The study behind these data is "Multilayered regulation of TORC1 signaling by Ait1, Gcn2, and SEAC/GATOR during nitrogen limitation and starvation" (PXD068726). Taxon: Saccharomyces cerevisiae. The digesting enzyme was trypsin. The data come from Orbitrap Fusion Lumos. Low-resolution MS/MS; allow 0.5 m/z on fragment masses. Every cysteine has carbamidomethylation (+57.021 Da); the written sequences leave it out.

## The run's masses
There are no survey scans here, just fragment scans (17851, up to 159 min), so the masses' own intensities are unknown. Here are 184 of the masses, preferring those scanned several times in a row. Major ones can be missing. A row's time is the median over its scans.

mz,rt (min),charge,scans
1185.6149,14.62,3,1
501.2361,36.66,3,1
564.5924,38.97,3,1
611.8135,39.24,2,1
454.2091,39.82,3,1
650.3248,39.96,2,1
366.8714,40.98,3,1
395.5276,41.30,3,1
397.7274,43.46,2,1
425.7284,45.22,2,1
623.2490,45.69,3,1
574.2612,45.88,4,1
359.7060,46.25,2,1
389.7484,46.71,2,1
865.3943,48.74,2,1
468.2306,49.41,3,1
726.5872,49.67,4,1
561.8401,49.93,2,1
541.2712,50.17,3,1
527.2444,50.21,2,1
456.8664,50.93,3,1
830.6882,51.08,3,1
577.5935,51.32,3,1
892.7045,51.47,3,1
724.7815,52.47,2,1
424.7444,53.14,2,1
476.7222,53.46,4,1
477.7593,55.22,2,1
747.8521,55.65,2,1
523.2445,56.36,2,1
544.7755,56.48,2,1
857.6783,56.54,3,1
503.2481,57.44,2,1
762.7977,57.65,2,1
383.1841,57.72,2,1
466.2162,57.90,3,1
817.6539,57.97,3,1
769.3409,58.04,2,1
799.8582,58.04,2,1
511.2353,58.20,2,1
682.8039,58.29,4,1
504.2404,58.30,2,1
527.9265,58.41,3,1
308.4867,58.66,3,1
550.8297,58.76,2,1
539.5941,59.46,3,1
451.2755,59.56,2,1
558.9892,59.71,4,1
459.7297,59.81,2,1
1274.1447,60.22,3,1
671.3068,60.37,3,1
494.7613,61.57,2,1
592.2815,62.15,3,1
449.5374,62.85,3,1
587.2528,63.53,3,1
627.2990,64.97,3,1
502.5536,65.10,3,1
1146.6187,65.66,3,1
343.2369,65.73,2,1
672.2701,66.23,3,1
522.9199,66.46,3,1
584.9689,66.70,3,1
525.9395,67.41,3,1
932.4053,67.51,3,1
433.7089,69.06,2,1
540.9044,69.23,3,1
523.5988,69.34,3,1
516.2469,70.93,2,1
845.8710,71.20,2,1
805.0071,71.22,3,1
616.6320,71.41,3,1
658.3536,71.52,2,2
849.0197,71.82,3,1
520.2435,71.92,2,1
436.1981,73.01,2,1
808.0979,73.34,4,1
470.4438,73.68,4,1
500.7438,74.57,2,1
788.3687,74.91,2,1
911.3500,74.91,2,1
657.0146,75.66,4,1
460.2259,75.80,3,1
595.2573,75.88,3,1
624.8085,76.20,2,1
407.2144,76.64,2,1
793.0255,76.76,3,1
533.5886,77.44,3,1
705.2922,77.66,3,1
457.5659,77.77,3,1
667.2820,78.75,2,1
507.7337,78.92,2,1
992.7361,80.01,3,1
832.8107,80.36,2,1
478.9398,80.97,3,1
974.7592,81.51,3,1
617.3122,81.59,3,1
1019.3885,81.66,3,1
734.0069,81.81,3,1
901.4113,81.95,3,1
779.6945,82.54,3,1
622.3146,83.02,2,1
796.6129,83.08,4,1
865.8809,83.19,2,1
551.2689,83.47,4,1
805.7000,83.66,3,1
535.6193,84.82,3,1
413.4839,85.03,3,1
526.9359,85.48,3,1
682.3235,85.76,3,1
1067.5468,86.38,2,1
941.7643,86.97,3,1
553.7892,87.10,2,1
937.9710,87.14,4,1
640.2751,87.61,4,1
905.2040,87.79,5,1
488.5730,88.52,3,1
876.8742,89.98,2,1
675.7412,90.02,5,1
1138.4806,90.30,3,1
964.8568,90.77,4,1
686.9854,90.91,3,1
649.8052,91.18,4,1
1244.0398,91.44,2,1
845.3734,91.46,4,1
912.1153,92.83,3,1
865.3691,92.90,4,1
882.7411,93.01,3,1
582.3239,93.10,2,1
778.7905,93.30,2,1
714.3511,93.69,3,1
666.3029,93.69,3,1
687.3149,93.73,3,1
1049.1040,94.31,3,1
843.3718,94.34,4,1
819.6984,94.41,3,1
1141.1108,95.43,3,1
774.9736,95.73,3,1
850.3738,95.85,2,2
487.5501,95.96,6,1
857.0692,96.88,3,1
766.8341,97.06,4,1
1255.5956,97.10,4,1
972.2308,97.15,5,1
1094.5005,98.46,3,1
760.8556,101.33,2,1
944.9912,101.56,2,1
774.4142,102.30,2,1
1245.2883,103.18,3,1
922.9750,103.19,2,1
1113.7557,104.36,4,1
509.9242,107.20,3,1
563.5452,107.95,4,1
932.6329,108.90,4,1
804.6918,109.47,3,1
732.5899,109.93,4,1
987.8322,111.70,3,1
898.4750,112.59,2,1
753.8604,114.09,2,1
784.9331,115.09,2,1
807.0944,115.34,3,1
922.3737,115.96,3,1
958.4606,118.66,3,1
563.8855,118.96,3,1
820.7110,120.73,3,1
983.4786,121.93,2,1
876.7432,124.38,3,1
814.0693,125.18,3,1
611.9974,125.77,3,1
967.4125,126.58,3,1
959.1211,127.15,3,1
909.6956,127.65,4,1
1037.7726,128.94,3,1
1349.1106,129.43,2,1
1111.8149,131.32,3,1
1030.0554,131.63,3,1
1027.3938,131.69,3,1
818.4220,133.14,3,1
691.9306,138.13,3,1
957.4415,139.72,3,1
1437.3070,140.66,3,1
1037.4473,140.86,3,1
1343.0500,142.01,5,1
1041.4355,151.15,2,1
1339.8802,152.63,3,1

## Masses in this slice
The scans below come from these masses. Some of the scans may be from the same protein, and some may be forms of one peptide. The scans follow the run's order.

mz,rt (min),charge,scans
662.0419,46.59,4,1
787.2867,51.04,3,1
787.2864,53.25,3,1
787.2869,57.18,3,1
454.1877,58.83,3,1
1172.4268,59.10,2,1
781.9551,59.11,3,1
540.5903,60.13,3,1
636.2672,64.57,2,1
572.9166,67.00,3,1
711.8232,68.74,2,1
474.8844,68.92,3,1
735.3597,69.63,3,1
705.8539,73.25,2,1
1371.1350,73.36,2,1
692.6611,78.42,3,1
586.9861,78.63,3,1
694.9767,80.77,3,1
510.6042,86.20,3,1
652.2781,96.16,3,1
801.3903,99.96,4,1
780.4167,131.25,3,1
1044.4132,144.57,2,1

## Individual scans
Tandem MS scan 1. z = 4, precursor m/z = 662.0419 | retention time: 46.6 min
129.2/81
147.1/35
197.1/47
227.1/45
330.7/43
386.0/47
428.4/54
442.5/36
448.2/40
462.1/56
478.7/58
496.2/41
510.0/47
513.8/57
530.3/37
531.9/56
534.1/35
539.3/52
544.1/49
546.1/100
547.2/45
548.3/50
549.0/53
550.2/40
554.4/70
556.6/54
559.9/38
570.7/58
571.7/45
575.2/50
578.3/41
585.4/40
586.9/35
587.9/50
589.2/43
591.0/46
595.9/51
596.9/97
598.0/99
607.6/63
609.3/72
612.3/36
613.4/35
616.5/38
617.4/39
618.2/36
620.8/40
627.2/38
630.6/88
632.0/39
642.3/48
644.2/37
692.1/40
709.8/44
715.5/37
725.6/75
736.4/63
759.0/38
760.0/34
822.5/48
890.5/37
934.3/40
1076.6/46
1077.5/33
Interpretation: QLEEDKNEPNGEADGEDDNNREK
Reliability: 0.95
Labelled peaks:
  147.1 y1
  632.0 y11(2+)
  890.5 y7
  1076.6 y9
  1077.5 y9+i

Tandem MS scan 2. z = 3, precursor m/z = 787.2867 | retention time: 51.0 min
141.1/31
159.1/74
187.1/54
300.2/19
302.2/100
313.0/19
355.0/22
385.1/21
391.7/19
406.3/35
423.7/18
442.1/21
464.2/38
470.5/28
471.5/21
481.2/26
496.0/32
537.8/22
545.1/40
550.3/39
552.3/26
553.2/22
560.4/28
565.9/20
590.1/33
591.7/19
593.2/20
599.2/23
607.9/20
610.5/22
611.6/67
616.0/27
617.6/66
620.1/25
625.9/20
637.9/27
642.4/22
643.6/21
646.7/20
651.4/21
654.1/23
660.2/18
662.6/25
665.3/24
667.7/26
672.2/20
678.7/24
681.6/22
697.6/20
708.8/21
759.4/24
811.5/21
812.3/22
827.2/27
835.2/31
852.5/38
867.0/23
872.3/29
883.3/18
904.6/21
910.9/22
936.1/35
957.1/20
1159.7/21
Interpretation: DADASVNSGDDGDNDS[+79.9663]EANM[+15.9949]HK
Reliability: 0.45
Also possible: DADASVNS[+79.9663]GDDGDNDSEANM[+15.9949]HK - 0.25; DADAS[+79.9663]VNSGDDGDNDSEANM[+15.9949]HK - 0.20
Labelled peaks under the best match:
  159.1 a2
  187.1 b2
  302.2 b3
  355.0 b4-18
  442.1 b5-18
  545.1 y4
  599.2 y5-17
  610.5 b13(2+)
  667.7 b14(2+)
  759.4 b16-98(2+)
  852.5 y16-98(2+)

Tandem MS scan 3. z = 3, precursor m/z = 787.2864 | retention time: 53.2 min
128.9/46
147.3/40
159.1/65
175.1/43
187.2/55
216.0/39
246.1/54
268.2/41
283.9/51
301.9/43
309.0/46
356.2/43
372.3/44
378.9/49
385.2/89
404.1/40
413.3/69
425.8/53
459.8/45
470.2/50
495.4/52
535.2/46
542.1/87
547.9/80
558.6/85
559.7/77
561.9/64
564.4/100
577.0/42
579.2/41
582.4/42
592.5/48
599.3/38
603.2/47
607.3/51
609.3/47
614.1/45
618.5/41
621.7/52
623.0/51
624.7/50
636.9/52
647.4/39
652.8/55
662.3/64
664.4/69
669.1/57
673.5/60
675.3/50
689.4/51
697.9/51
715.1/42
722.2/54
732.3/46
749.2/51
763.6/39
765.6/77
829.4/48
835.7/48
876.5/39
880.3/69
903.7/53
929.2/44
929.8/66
Interpretation: DADASVNSGDDGDNDS[+79.9663]EANM[+15.9949]HK
Reliability: 0.60
Also possible: DADASVNS[+79.9663]GDDGDNDSEANM[+15.9949]HK - 0.20; DADAS[+79.9663]VNSGDDGDNDSEANM[+15.9949]HK - 0.15
Labelled peaks under the best match:
  147.3 y1
  187.2 b2
  673.5 b7
  715.1 y12(2+)

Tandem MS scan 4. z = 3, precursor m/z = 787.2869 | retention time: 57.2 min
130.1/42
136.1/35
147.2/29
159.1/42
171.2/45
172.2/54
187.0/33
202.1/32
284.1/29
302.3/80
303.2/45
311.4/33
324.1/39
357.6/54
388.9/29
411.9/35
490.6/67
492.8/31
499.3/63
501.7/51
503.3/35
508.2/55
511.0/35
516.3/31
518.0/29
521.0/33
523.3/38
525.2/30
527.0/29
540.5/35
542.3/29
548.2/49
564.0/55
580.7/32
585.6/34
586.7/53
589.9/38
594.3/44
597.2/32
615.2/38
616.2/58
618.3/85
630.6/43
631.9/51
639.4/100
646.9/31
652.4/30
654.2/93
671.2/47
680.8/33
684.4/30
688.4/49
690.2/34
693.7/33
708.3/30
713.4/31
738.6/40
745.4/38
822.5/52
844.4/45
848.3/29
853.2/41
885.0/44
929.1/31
Interpretation: DADASVNSGDDGDNDS[+79.9663]EANM[+15.9949]HK
Reliability: 0.70
Also possible: DADASVNS[+79.9663]GDDGDNDSEANM[+15.9949]HK - 0.15; DADAS[+79.9663]VNSGDDGDNDSEANM[+15.9949]HK - 0.05
Labelled peaks under the best match:
  147.2 y1
  159.1 a2
  187.0 b2
  284.1 y2
  542.3 b6-17
  616.2 y5
  745.4 y6
  844.4 y15(2+)

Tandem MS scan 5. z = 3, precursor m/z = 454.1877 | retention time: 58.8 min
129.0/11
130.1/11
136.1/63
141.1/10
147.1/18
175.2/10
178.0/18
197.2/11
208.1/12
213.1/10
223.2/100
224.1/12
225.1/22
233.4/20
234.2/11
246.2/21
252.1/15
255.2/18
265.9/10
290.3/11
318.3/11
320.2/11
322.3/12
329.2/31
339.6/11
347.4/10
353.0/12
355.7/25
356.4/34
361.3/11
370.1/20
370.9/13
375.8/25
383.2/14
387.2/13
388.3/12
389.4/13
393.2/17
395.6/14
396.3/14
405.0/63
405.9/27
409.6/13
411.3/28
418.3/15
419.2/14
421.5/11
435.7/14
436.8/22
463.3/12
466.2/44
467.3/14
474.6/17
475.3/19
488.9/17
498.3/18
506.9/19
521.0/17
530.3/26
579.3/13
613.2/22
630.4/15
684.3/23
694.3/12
Interpretation: SYS[+79.9663]ANDLHM[+15.9949]AR
Reliability: 0.75
Also possible: S[+79.9663]YSANDLHM[+15.9949]AR - 0.25
Labelled peaks under the best match:
  136.1 imm(Y)
  175.2 y1
  223.2 a2
  246.2 y2
  320.2 b3-98
  322.3 y5(2+)
  393.2 y3
  436.8 y7(2+)
  530.3 y4

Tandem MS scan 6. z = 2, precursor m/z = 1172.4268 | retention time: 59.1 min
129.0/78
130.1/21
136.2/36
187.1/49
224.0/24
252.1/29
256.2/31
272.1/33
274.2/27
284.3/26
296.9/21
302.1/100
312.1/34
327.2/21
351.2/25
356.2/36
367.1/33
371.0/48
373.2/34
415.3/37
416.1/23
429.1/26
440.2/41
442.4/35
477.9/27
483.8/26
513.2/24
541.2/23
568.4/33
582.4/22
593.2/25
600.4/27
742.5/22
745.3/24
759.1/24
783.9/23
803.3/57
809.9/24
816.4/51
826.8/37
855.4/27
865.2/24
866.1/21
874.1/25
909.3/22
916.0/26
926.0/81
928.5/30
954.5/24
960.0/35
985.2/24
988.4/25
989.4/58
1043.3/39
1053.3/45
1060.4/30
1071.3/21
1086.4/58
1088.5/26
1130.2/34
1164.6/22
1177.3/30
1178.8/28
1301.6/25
Interpretation: DADAS[+79.9663]VNSGDDGDNDSEANMHK
Reliability: 0.55
Also possible: DADASVNS[+79.9663]GDDGDNDSEANMHK - 0.35; DADASVNSGDDGDNDS[+79.9663]EANMHK - 0.05
Labelled peaks under the best match:
  187.1 b2
  274.2 a3
  284.3 y2
  302.1 b3
  373.2 b4
  415.3 y3
  541.2 b6-98
  582.4 y5-18
  600.4 y5
  816.4 y7
  1086.4 b12-98

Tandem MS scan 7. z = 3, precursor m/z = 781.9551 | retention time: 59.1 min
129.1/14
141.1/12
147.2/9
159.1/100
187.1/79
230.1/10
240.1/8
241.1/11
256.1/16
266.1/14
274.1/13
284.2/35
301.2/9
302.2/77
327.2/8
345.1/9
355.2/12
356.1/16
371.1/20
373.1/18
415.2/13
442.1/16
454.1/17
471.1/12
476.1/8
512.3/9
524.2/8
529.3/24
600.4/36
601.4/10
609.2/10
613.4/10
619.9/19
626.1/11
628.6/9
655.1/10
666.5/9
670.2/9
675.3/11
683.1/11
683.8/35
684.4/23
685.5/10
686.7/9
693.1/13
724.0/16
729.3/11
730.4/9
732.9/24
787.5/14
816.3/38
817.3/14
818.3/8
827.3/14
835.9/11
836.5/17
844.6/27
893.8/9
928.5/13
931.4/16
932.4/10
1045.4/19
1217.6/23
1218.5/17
Interpretation: DADASVNS[+79.9663]GDDGDNDSEANMHK
Reliability: 0.95
Labelled peaks:
  129.1 y1-18
  147.2 y1
  159.1 a2
  187.1 b2
  274.1 a3
  284.2 y2
  302.2 b3
  345.1 a4
  355.2 b4-18
  373.1 b4
  415.2 y3
  512.3 y4-17
  529.3 y4
  600.4 y5
  609.2 y11(2+)
  729.3 y6
  787.5 y15-98(2+)
  816.3 y7
  817.3 y7+i
  836.5 y15(2+)
  844.6 y16-98(2+)
  893.8 y16(2+) or y17-98(2+)
  931.4 y8
  932.4 y8+i
  1045.4 y9
  1217.6 y11
  1218.5 y11+i

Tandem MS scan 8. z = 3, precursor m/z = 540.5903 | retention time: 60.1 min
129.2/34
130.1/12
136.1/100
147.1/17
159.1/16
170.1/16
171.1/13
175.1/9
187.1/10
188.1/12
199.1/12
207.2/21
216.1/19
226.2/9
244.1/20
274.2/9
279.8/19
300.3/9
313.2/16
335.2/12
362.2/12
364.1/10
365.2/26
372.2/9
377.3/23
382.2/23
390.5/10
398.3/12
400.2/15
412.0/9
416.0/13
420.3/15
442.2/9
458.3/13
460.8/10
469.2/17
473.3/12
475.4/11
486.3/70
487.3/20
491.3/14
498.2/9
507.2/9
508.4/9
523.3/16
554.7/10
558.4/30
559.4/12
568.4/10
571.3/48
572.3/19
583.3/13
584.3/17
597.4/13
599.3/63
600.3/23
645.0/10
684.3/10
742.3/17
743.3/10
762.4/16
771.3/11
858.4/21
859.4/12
Interpretation: RNTNIYSSSVSS[+79.9663]PK
Reliability: 0.80
Also possible: RNTNIYSSSVS[+79.9663]SPK - 0.15
Labelled peaks under the best match:
  129.2 a1 or y1-18
  136.1 imm(Y)
  147.1 y1
  244.1 y2
  300.3 b5(2+)
  313.2 y3-98
  372.2 b3
  400.2 y4-98
  486.3 b4
  487.3 b4+i
  498.2 y4
  571.3 a5
  599.3 b5
  600.3 b5+i
  684.3 y6
  762.4 b6
  771.3 y7
  858.4 y8
  859.4 y8+i

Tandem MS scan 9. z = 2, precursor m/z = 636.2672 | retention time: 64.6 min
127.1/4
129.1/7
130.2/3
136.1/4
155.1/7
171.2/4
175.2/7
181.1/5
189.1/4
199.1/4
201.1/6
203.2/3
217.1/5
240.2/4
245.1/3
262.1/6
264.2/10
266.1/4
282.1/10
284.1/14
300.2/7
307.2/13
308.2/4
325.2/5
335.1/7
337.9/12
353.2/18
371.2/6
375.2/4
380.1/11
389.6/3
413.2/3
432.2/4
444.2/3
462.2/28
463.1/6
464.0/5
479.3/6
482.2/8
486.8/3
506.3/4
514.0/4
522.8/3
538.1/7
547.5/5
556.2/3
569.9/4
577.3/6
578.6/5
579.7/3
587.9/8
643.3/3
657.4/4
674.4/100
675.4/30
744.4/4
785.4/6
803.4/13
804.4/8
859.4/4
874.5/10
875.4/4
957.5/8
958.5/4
Interpretation: EST[+79.9663]AEPDSLSR
Reliability: 0.95
Labelled peaks:
  175.2 y1
  189.1 a2
  199.1 b2-18
  217.1 b2
  262.1 y2
  300.2 b3-98
  337.9 y6(2+)
  371.2 b4-98
  375.2 y3
  380.1 b3-18
  462.2 y4
  463.1 y4+i
  479.3 y9-98(2+)
  522.8 y10-98(2+)
  577.3 y5
  657.4 y6-17
  674.4 y6
  675.4 y6+i
  785.4 y7-18
  803.4 y7
  804.4 y7+i
  874.5 y8
  875.4 y8+i
  957.5 y9-98
  958.5 y9-98+i

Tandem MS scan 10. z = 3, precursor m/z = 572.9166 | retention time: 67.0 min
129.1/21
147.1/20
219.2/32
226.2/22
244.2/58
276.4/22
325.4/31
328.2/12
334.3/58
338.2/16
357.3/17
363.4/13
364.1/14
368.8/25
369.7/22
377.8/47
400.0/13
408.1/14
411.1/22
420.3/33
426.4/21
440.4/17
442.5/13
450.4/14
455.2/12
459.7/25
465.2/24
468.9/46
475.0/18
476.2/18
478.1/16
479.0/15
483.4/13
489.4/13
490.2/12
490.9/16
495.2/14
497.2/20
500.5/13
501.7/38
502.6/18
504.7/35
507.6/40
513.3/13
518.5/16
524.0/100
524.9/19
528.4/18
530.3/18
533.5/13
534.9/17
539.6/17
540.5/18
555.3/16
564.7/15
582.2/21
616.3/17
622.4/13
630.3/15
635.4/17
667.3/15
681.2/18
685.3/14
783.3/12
Interpretation: GRNHSDSIS[+79.9663]ASS[+79.9663]LPK as its M+1 isotope
Reliability: 0.65
Also possible: GRNHSDSIS[+79.9663]AS[+79.9663]SLPK as its M+1 isotope - 0.15; GRNHSDS[+79.9663]ISASS[+79.9663]LPK as its M+1 isotope - 0.10; GRNHSDSISAS[+79.9663]S[+79.9663]LPK as its M+1 isotope - 0.05
Labelled peaks under the best match:
  129.1 y1-18
  147.1 y1
  226.2 y2-18
  244.2 y2
  328.2 b3
  334.3 b6(2+)
  357.3 y3
  377.8 b7(2+)
  465.2 b4
  468.9 b9-98(2+)
  501.7 y13(3+)
  504.7 b10-98(2+)
  513.3 y5-98
  524.0 y4 or b14(3+)
  667.3 b6

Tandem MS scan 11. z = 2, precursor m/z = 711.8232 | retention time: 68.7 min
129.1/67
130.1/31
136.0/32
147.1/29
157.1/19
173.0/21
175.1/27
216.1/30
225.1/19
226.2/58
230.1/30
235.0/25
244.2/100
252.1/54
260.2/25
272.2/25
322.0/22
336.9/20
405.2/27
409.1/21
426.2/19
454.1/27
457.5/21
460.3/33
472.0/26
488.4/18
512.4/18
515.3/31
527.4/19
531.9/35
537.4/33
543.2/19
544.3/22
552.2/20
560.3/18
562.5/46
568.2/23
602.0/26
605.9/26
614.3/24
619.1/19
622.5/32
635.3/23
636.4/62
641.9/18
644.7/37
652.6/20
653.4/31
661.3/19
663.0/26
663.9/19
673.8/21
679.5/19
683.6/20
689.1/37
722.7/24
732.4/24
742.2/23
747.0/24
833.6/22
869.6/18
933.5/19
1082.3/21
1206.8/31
Interpretation: NHSDS[+79.9663]ISASSLPK
Reliability: 0.70
Also possible: NHS[+79.9663]DSISASSLPK - 0.20; NHSDSIS[+79.9663]ASSLPK - 0.05
Labelled peaks under the best match:
  129.1 y1-18
  147.1 y1
  226.2 y2-18
  235.0 b2-17
  244.2 y2
  252.1 b2
  322.0 b3-17
  426.2 a4 or y4-18
  454.1 b4
  537.4 y11-98(2+)
  605.9 y12-98(2+)
  663.0 precursor-98(2+)
  689.1 y7

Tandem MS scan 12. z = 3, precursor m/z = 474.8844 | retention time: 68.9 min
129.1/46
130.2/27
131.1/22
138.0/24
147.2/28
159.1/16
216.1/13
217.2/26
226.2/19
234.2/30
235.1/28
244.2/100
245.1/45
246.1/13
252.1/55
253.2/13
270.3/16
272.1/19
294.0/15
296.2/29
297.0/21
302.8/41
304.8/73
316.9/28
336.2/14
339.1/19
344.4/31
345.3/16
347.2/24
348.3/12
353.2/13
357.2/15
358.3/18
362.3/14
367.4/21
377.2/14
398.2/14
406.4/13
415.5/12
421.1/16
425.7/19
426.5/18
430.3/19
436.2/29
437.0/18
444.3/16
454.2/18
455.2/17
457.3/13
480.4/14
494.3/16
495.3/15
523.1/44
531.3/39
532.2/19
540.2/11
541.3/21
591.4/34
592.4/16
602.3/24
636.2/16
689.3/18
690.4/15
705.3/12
Interpretation: NHSDS[+79.9663]ISASSLPK
Reliability: 0.45
Also possible: NHSDSIS[+79.9663]ASSLPK - 0.40; NHS[+79.9663]DSISASSLPK - 0.10
Labelled peaks under the best match:
  129.1 y1-18
  147.2 y1
  244.2 y2
  252.1 b2
  339.1 b3
  357.2 y3
  362.3 b7-98(2+)
  436.2 b4-18 or y9-98(2+)
  444.3 y4
  454.2 b4
  523.1 b5-98
  531.3 y5
  541.3 b11-98(2+)
  602.3 y6
  636.2 b6-98
  689.3 y7

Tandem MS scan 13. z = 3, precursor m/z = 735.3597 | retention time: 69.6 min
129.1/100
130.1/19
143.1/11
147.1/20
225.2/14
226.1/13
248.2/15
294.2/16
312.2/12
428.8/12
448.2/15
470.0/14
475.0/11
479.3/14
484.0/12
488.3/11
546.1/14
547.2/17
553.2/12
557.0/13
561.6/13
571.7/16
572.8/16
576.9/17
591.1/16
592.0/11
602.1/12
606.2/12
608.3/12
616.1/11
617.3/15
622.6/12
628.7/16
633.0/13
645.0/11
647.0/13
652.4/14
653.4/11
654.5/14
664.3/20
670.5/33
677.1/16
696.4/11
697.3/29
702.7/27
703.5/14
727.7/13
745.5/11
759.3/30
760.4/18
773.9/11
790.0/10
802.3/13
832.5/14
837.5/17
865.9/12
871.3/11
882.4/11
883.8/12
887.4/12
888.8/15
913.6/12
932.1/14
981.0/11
Interpretation: KLSS[+79.9663]SMPNS[+79.9663]PKKPVDSLTK
Reliability: 0.40
Also possible: KLS[+79.9663]SSMPNS[+79.9663]PKKPVDSLTK - 0.35; KLSSS[+79.9663]MPNS[+79.9663]PKKPVDSLTK - 0.25
Labelled peaks under the best match:
  129.1 y1-18
  147.1 y1
  248.2 y2
  312.2 b3-17
  448.2 y4
  557.0 y10(2+)
  702.7 precursor-98(3+)
  759.3 y7
  760.4 y7+i
  887.4 y8

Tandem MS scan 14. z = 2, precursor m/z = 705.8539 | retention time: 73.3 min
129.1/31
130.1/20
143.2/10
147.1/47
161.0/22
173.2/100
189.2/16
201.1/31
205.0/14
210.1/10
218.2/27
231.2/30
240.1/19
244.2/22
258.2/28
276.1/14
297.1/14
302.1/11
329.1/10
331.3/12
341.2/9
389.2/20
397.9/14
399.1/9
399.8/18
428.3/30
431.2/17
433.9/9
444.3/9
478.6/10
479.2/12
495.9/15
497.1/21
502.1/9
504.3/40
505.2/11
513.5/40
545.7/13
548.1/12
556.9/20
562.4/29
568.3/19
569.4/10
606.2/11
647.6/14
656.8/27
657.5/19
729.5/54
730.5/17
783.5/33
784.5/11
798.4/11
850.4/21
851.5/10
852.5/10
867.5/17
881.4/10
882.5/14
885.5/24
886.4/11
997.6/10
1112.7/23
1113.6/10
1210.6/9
Interpretation: SIDDVSKAS[+79.9663]PLAK
Reliability: 0.75
Also possible: SIDDVS[+79.9663]KASPLAK - 0.20
Labelled peaks under the best match:
  129.1 y1-18
  147.1 y1
  173.2 a2
  201.1 b2
  218.2 y2
  331.3 y3
  397.9 y7(2+)
  428.3 y4
  431.2 b4
  502.1 a5
  568.3 y6-98
  656.8 precursor-98(2+)
  783.5 y8-98
  784.5 y8-98+i
  798.4 b8-18
  881.4 y8
  882.5 y9-98
  885.5 b9-98
  886.4 b9-98+i
  997.6 y10-98
  1112.7 y11-98
  1113.6 y11-98+i
  1210.6 y11

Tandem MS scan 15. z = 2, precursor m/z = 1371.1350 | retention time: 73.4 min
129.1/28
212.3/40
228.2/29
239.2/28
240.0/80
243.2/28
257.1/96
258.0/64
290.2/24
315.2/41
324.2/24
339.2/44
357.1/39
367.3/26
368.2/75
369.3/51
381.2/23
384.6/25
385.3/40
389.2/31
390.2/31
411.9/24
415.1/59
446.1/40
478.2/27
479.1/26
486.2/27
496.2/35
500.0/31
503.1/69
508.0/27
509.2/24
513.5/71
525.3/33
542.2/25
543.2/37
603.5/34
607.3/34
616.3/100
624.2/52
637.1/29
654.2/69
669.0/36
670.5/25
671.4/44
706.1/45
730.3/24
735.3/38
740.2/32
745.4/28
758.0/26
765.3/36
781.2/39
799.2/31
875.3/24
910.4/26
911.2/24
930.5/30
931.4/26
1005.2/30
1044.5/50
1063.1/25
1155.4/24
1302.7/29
Interpretation: DGNQQQQQQQQQEENGEQINLEK
Reliability: 0.90
Labelled peaks:
  129.1 y1-18
  389.2 y3
  415.1 b4
  486.2 y4-17
  503.1 y4
  543.2 b5
  616.3 y5
  781.2 b7-18
  799.2 b7
  910.4 b8-17
  930.5 y8
  1044.5 y9
  1302.7 y11

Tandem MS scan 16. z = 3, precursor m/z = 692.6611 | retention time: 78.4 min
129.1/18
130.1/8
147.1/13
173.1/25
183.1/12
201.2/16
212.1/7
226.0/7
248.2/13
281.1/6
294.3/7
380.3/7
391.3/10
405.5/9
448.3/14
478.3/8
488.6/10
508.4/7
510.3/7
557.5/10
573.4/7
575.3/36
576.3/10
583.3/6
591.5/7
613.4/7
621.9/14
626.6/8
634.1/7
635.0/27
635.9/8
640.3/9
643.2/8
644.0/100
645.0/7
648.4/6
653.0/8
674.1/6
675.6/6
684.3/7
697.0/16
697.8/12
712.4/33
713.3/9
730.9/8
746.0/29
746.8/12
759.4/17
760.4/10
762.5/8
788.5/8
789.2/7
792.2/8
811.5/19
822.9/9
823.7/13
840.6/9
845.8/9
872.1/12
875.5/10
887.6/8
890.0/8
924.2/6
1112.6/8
Interpretation: LSSS[+79.9663]MPNS[+79.9663]PKKPVDSLTK
Reliability: 0.55
Also possible: LSS[+79.9663]SMPNS[+79.9663]PKKPVDSLTK - 0.25; LS[+79.9663]SSMPNS[+79.9663]PKKPVDSLTK - 0.20
Labelled peaks under the best match:
  129.1 y1-18
  147.1 y1
  173.1 a2
  183.1 b2-18
  201.2 b2
  248.2 y2
  380.3 y7(2+)
  448.3 y4
  508.4 y9(2+)
  591.5 y11-98(2+)
  640.3 y11(2+)
  644.0 b17(3+)
  648.4 y12-98(2+)
  697.0 y13-98(2+)
  746.0 y13(2+)
  759.4 y7
  760.4 y7+i
  762.5 y14-98(2+)
  811.5 y14(2+)
  887.6 y8
  1112.6 y10

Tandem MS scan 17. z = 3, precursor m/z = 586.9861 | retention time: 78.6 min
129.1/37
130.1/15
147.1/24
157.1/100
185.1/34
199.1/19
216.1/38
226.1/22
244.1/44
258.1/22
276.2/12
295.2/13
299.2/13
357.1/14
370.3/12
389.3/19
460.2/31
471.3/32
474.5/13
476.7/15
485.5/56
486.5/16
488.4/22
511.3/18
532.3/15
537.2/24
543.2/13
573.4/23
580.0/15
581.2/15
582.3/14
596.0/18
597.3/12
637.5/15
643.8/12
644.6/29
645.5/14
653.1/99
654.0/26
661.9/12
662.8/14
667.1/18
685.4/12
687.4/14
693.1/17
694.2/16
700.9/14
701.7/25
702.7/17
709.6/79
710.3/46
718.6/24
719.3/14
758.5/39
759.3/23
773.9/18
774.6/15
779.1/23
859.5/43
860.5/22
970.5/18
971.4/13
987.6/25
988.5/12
Interpretation: NEIELLRPRS[+79.9663]PVQK
Reliability: 0.99
Labelled peaks:
  129.1 y1-18
  147.1 y1
  216.1 a2
  226.1 b2-18
  244.1 b2
  258.1 y2-17
  357.1 b3
  471.3 y4
  596.0 b10-98(2+)
  637.5 y10(2+)
  653.1 y11-98(2+)
  709.6 y12-98(2+)
  758.5 y12(2+)

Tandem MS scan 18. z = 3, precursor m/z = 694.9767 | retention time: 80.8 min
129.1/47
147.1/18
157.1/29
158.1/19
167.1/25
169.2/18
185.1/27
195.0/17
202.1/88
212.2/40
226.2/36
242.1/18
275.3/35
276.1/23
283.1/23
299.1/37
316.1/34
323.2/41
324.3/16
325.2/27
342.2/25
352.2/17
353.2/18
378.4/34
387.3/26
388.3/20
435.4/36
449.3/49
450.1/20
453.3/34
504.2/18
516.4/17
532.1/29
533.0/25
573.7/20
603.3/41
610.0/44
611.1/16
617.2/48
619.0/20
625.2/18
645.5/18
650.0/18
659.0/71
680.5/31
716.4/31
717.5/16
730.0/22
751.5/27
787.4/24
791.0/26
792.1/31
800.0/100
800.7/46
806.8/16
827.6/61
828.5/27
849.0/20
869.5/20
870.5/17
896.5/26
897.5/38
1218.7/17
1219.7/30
Interpretation: SNNAPNAS[+79.9663]DDDDALSQLKK
Reliability: 0.98
Labelled peaks:
  129.1 y1-18
  147.1 y1
  185.1 b2-17
  202.1 b2
  275.3 y2
  316.1 b3
  378.4 y10(3+)
  387.3 b4
  516.4 y4
  603.3 y5
  659.0 y12-98(2+)
  716.4 y6
  717.5 y6+i
  751.5 y14-98(2+)
  787.4 y7
  800.7 y14(2+)
  849.0 y15(2+)

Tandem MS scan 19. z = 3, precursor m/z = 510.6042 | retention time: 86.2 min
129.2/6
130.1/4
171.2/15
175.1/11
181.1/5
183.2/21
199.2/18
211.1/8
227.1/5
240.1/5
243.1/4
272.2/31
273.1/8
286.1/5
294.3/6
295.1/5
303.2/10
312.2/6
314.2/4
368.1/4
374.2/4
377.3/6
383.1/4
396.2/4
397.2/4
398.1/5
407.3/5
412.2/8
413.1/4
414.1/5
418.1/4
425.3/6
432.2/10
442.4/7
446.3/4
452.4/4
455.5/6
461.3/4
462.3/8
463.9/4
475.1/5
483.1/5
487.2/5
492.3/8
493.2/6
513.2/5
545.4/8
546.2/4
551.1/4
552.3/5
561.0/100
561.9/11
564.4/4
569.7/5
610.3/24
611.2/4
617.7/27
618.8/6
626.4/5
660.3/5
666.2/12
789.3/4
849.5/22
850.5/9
Interpretation: TPLPIENVRAS[+79.9663]PR
Reliability: 0.99
Labelled peaks:
  171.2 a2 or y3-98(2+)
  175.1 y1
  181.1 b2-18
  199.2 b2
  272.2 y2
  312.2 b3
  412.2 y4-98
  561.0 y10-98(2+) or y9(2+)
  610.3 y10(2+)
  617.7 y11-98(2+)
  666.2 y5 or y12-98(2+)

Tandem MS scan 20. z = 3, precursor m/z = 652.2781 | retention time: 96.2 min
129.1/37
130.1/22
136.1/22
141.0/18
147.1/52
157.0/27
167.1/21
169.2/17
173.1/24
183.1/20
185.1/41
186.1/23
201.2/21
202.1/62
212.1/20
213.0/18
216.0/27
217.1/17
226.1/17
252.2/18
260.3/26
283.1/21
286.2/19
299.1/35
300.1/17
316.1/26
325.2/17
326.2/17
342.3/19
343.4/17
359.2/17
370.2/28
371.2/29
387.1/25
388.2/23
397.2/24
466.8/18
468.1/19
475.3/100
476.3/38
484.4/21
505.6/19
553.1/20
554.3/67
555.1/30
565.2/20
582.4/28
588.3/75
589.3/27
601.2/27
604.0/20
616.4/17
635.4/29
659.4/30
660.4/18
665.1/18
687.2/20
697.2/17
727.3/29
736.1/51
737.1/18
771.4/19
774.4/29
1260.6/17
Relative to scan 18, this peptide measures about 128.10 Da lighter. Shared peaks include that scan's b2, b3, b4 and y1. Moved by the same mass: scan 18's y4 to 388.2 (y3 here), y5 to 475.3 (y4 here), y6 to 588.3 (y5 here), y7 to 659.4 (y6 here).
Interpretation: SNNAPNAS[+79.9663]DDDDALSQLK
Reliability: 0.99
Labelled peaks:
  129.1 y1-18
  147.1 y1
  202.1 b2
  260.3 y2
  299.1 b3-17
  316.1 b3
  370.2 y3-18 or b4-17
  371.2 y3-17
  387.1 b4
  388.2 y3
  475.3 y4
  582.4 b11-18(2+)
  588.3 y5
  589.3 y5+i
  635.4 b13-98(2+) or y11-17(2+)
  659.4 y6
  736.1 y13(2+) or y14-98(2+)
  771.4 y15-98(2+)
  774.4 y7

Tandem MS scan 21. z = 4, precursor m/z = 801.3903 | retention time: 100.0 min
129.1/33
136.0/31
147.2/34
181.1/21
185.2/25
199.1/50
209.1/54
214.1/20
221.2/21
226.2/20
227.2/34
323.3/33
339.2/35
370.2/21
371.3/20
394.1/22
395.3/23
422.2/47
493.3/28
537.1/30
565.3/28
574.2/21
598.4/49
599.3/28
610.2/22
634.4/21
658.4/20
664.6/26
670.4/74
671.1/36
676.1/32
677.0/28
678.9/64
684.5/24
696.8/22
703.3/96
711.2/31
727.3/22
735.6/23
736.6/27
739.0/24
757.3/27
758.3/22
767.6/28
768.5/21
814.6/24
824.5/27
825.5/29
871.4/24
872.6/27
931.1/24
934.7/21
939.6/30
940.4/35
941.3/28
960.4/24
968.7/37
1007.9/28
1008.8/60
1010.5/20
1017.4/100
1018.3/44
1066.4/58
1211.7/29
Interpretation: AHNVSTFNNSPGPDNDLIRGS[+79.9663]TTEPIQLK
Reliability: 0.40
Also possible: AHNVSTFNNSPGPDNDLIRGST[+79.9663]TEPIQLK - 0.30; AHNVSTFNNSPGPDNDLIRGSTT[+79.9663]EPIQLK - 0.25
Labelled peaks under the best match:
  129.1 y1-18
  147.2 y1
  181.1 a2
  209.1 b2
  323.3 b3
  370.2 y3-18 or b7-18(2+)
  422.2 b4
  493.3 b9(2+)
  537.1 b10(2+)
  598.4 y5
  610.2 b6
  678.9 y18(3+)
  703.3 b20(3+)
  711.2 y19(3+) or b14-18(2+)
  757.3 b7
  871.4 b8
  940.4 y16(2+)
  968.7 y18-98(2+)
  1066.4 y19(2+)
  1211.7 y11-98

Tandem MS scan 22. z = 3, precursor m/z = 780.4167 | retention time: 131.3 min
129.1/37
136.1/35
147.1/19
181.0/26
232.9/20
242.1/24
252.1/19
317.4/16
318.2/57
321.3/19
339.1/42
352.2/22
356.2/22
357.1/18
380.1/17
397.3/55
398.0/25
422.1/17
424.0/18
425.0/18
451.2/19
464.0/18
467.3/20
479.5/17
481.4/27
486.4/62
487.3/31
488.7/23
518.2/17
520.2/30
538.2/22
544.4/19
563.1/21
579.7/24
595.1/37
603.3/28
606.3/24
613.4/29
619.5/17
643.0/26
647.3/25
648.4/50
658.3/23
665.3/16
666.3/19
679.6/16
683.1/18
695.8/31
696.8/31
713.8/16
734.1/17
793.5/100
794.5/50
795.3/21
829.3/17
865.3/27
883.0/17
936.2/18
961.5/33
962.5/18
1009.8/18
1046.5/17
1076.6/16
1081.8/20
Interpretation: ENLQQSLYSSIDPAPPLPLEK
Reliability: 0.90
Labelled peaks:
  129.1 y1-18
  136.1 imm(Y)
  147.1 y1
  397.3 y7(2+)
  467.3 b4-18
  481.4 y9(2+)
  486.4 y4
  613.4 b5
  793.5 y7
  794.5 y7+i
  961.5 y9
  962.5 y9+i
  1046.5 b9-17
  1076.6 y10

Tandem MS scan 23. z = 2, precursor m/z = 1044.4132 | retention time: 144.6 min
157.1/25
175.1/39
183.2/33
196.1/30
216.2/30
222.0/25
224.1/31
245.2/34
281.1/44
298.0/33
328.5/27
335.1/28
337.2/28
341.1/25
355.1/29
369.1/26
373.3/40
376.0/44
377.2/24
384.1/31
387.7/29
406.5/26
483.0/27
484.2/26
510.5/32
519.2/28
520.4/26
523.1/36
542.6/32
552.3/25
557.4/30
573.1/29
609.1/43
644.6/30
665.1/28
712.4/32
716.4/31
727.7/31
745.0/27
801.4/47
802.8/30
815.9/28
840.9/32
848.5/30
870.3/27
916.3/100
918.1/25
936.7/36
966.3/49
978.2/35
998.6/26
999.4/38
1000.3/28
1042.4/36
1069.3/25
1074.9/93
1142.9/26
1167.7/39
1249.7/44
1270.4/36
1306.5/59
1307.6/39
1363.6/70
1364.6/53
Interpretation: GSAGGS[+79.9663]PMGGGFEDMFFNSR
Reliability: 0.85
Labelled peaks:
  157.1 y1-18
  175.1 y1
  216.2 b3
  376.0 y3
  523.1 y4
  801.4 y6
  916.3 y7
  1249.7 y10
  1306.5 y11
  1307.6 y11+i
  1363.6 y12
  1364.6 y12+i

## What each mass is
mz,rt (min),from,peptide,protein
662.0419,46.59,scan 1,QLEEDKNEPNGEADGEDDNNREK,NVJ1
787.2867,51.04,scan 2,DADASVNSGDDGDNDS[+79.9663]EANM[+15.9949]HK (site uncertain),HAL5
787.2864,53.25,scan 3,DADASVNSGDDGDNDS[+79.9663]EANM[+15.9949]HK (site uncertain),HAL5
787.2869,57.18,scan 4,DADASVNSGDDGDNDS[+79.9663]EANM[+15.9949]HK (site uncertain),HAL5
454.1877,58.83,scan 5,SYS[+79.9663]ANDLHM[+15.9949]AR (site uncertain),CYK3
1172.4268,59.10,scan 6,DADAS[+79.9663]VNSGDDGDNDSEANMHK (site uncertain),HAL5
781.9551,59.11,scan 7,DADASVNS[+79.9663]GDDGDNDSEANMHK,HAL5
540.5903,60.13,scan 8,RNTNIYSSSVSS[+79.9663]PK (site uncertain),CYK3
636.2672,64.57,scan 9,EST[+79.9663]AEPDSLSR,NVJ1
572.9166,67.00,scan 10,GRNHSDSIS[+79.9663]ASS[+79.9663]LPK as its M+1 isotope (site uncertain),HAL5
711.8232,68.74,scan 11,NHSDS[+79.9663]ISASSLPK (site uncertain),HAL5
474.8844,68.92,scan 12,NHSDS[+79.9663]ISASSLPK (site uncertain),HAL5
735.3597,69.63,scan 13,KLSS[+79.9663]SMPNS[+79.9663]PKKPVDSLTK (site uncertain),CYK3
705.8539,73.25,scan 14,SIDDVSKAS[+79.9663]PLAK (site uncertain),BUD6
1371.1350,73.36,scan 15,DGNQQQQQQQQQEENGEQINLEK,HAL5
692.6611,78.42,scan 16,LSSS[+79.9663]MPNS[+79.9663]PKKPVDSLTK (site uncertain),CYK3
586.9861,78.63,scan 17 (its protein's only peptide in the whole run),NEIELLRPRS[+79.9663]PVQK,KAR4 (rests on one peptide)
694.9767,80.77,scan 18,SNNAPNAS[+79.9663]DDDDALSQLKK,BUD6
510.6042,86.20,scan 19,TPLPIENVRAS[+79.9663]PR,BUD6
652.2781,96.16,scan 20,SNNAPNAS[+79.9663]DDDDALSQLK,BUD6
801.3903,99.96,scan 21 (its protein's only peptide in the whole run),AHNVSTFNNSPGPDNDLIRGS[+79.9663]TTEPIQLK (site uncertain),TY1B-MR1 (or a close relative) (rests on one peptide)
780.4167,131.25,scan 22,ENLQQSLYSSIDPAPPLPLEK,LIA1
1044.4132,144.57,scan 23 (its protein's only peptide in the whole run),GSAGGS[+79.9663]PMGGGFEDMFFNSR,HLJ1 (rests on one peptide)

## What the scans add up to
- Scans 1 and 9: 2 peptides of Nucleus-vacuole junction protein 1 (NVJ1, P38881). These scans cover residues 210-232 and 249-259 of its 321 residues.
- Scans 2, 3, 4, 6, 7, 10, 11, 12 and 15: 4 peptides of Serine/threonine-protein kinase HAL5 (HAL5, P38970). These scans cover residues 269-283, 329-350 and 366-388 of its 855 residues.
- Scans 5, 8, 13 and 16: 4 peptides of Cytokinesis protein 3 (CYK3, Q07533). These scans cover residues 114-132, 207-217 and 340-353 of its 885 residues.
- Scans 14, 18, 19 and 20: 4 peptides of Bud site selection protein 6 (BUD6, P41697). These scans cover residues 226-244 and 319-344 of its 788 residues.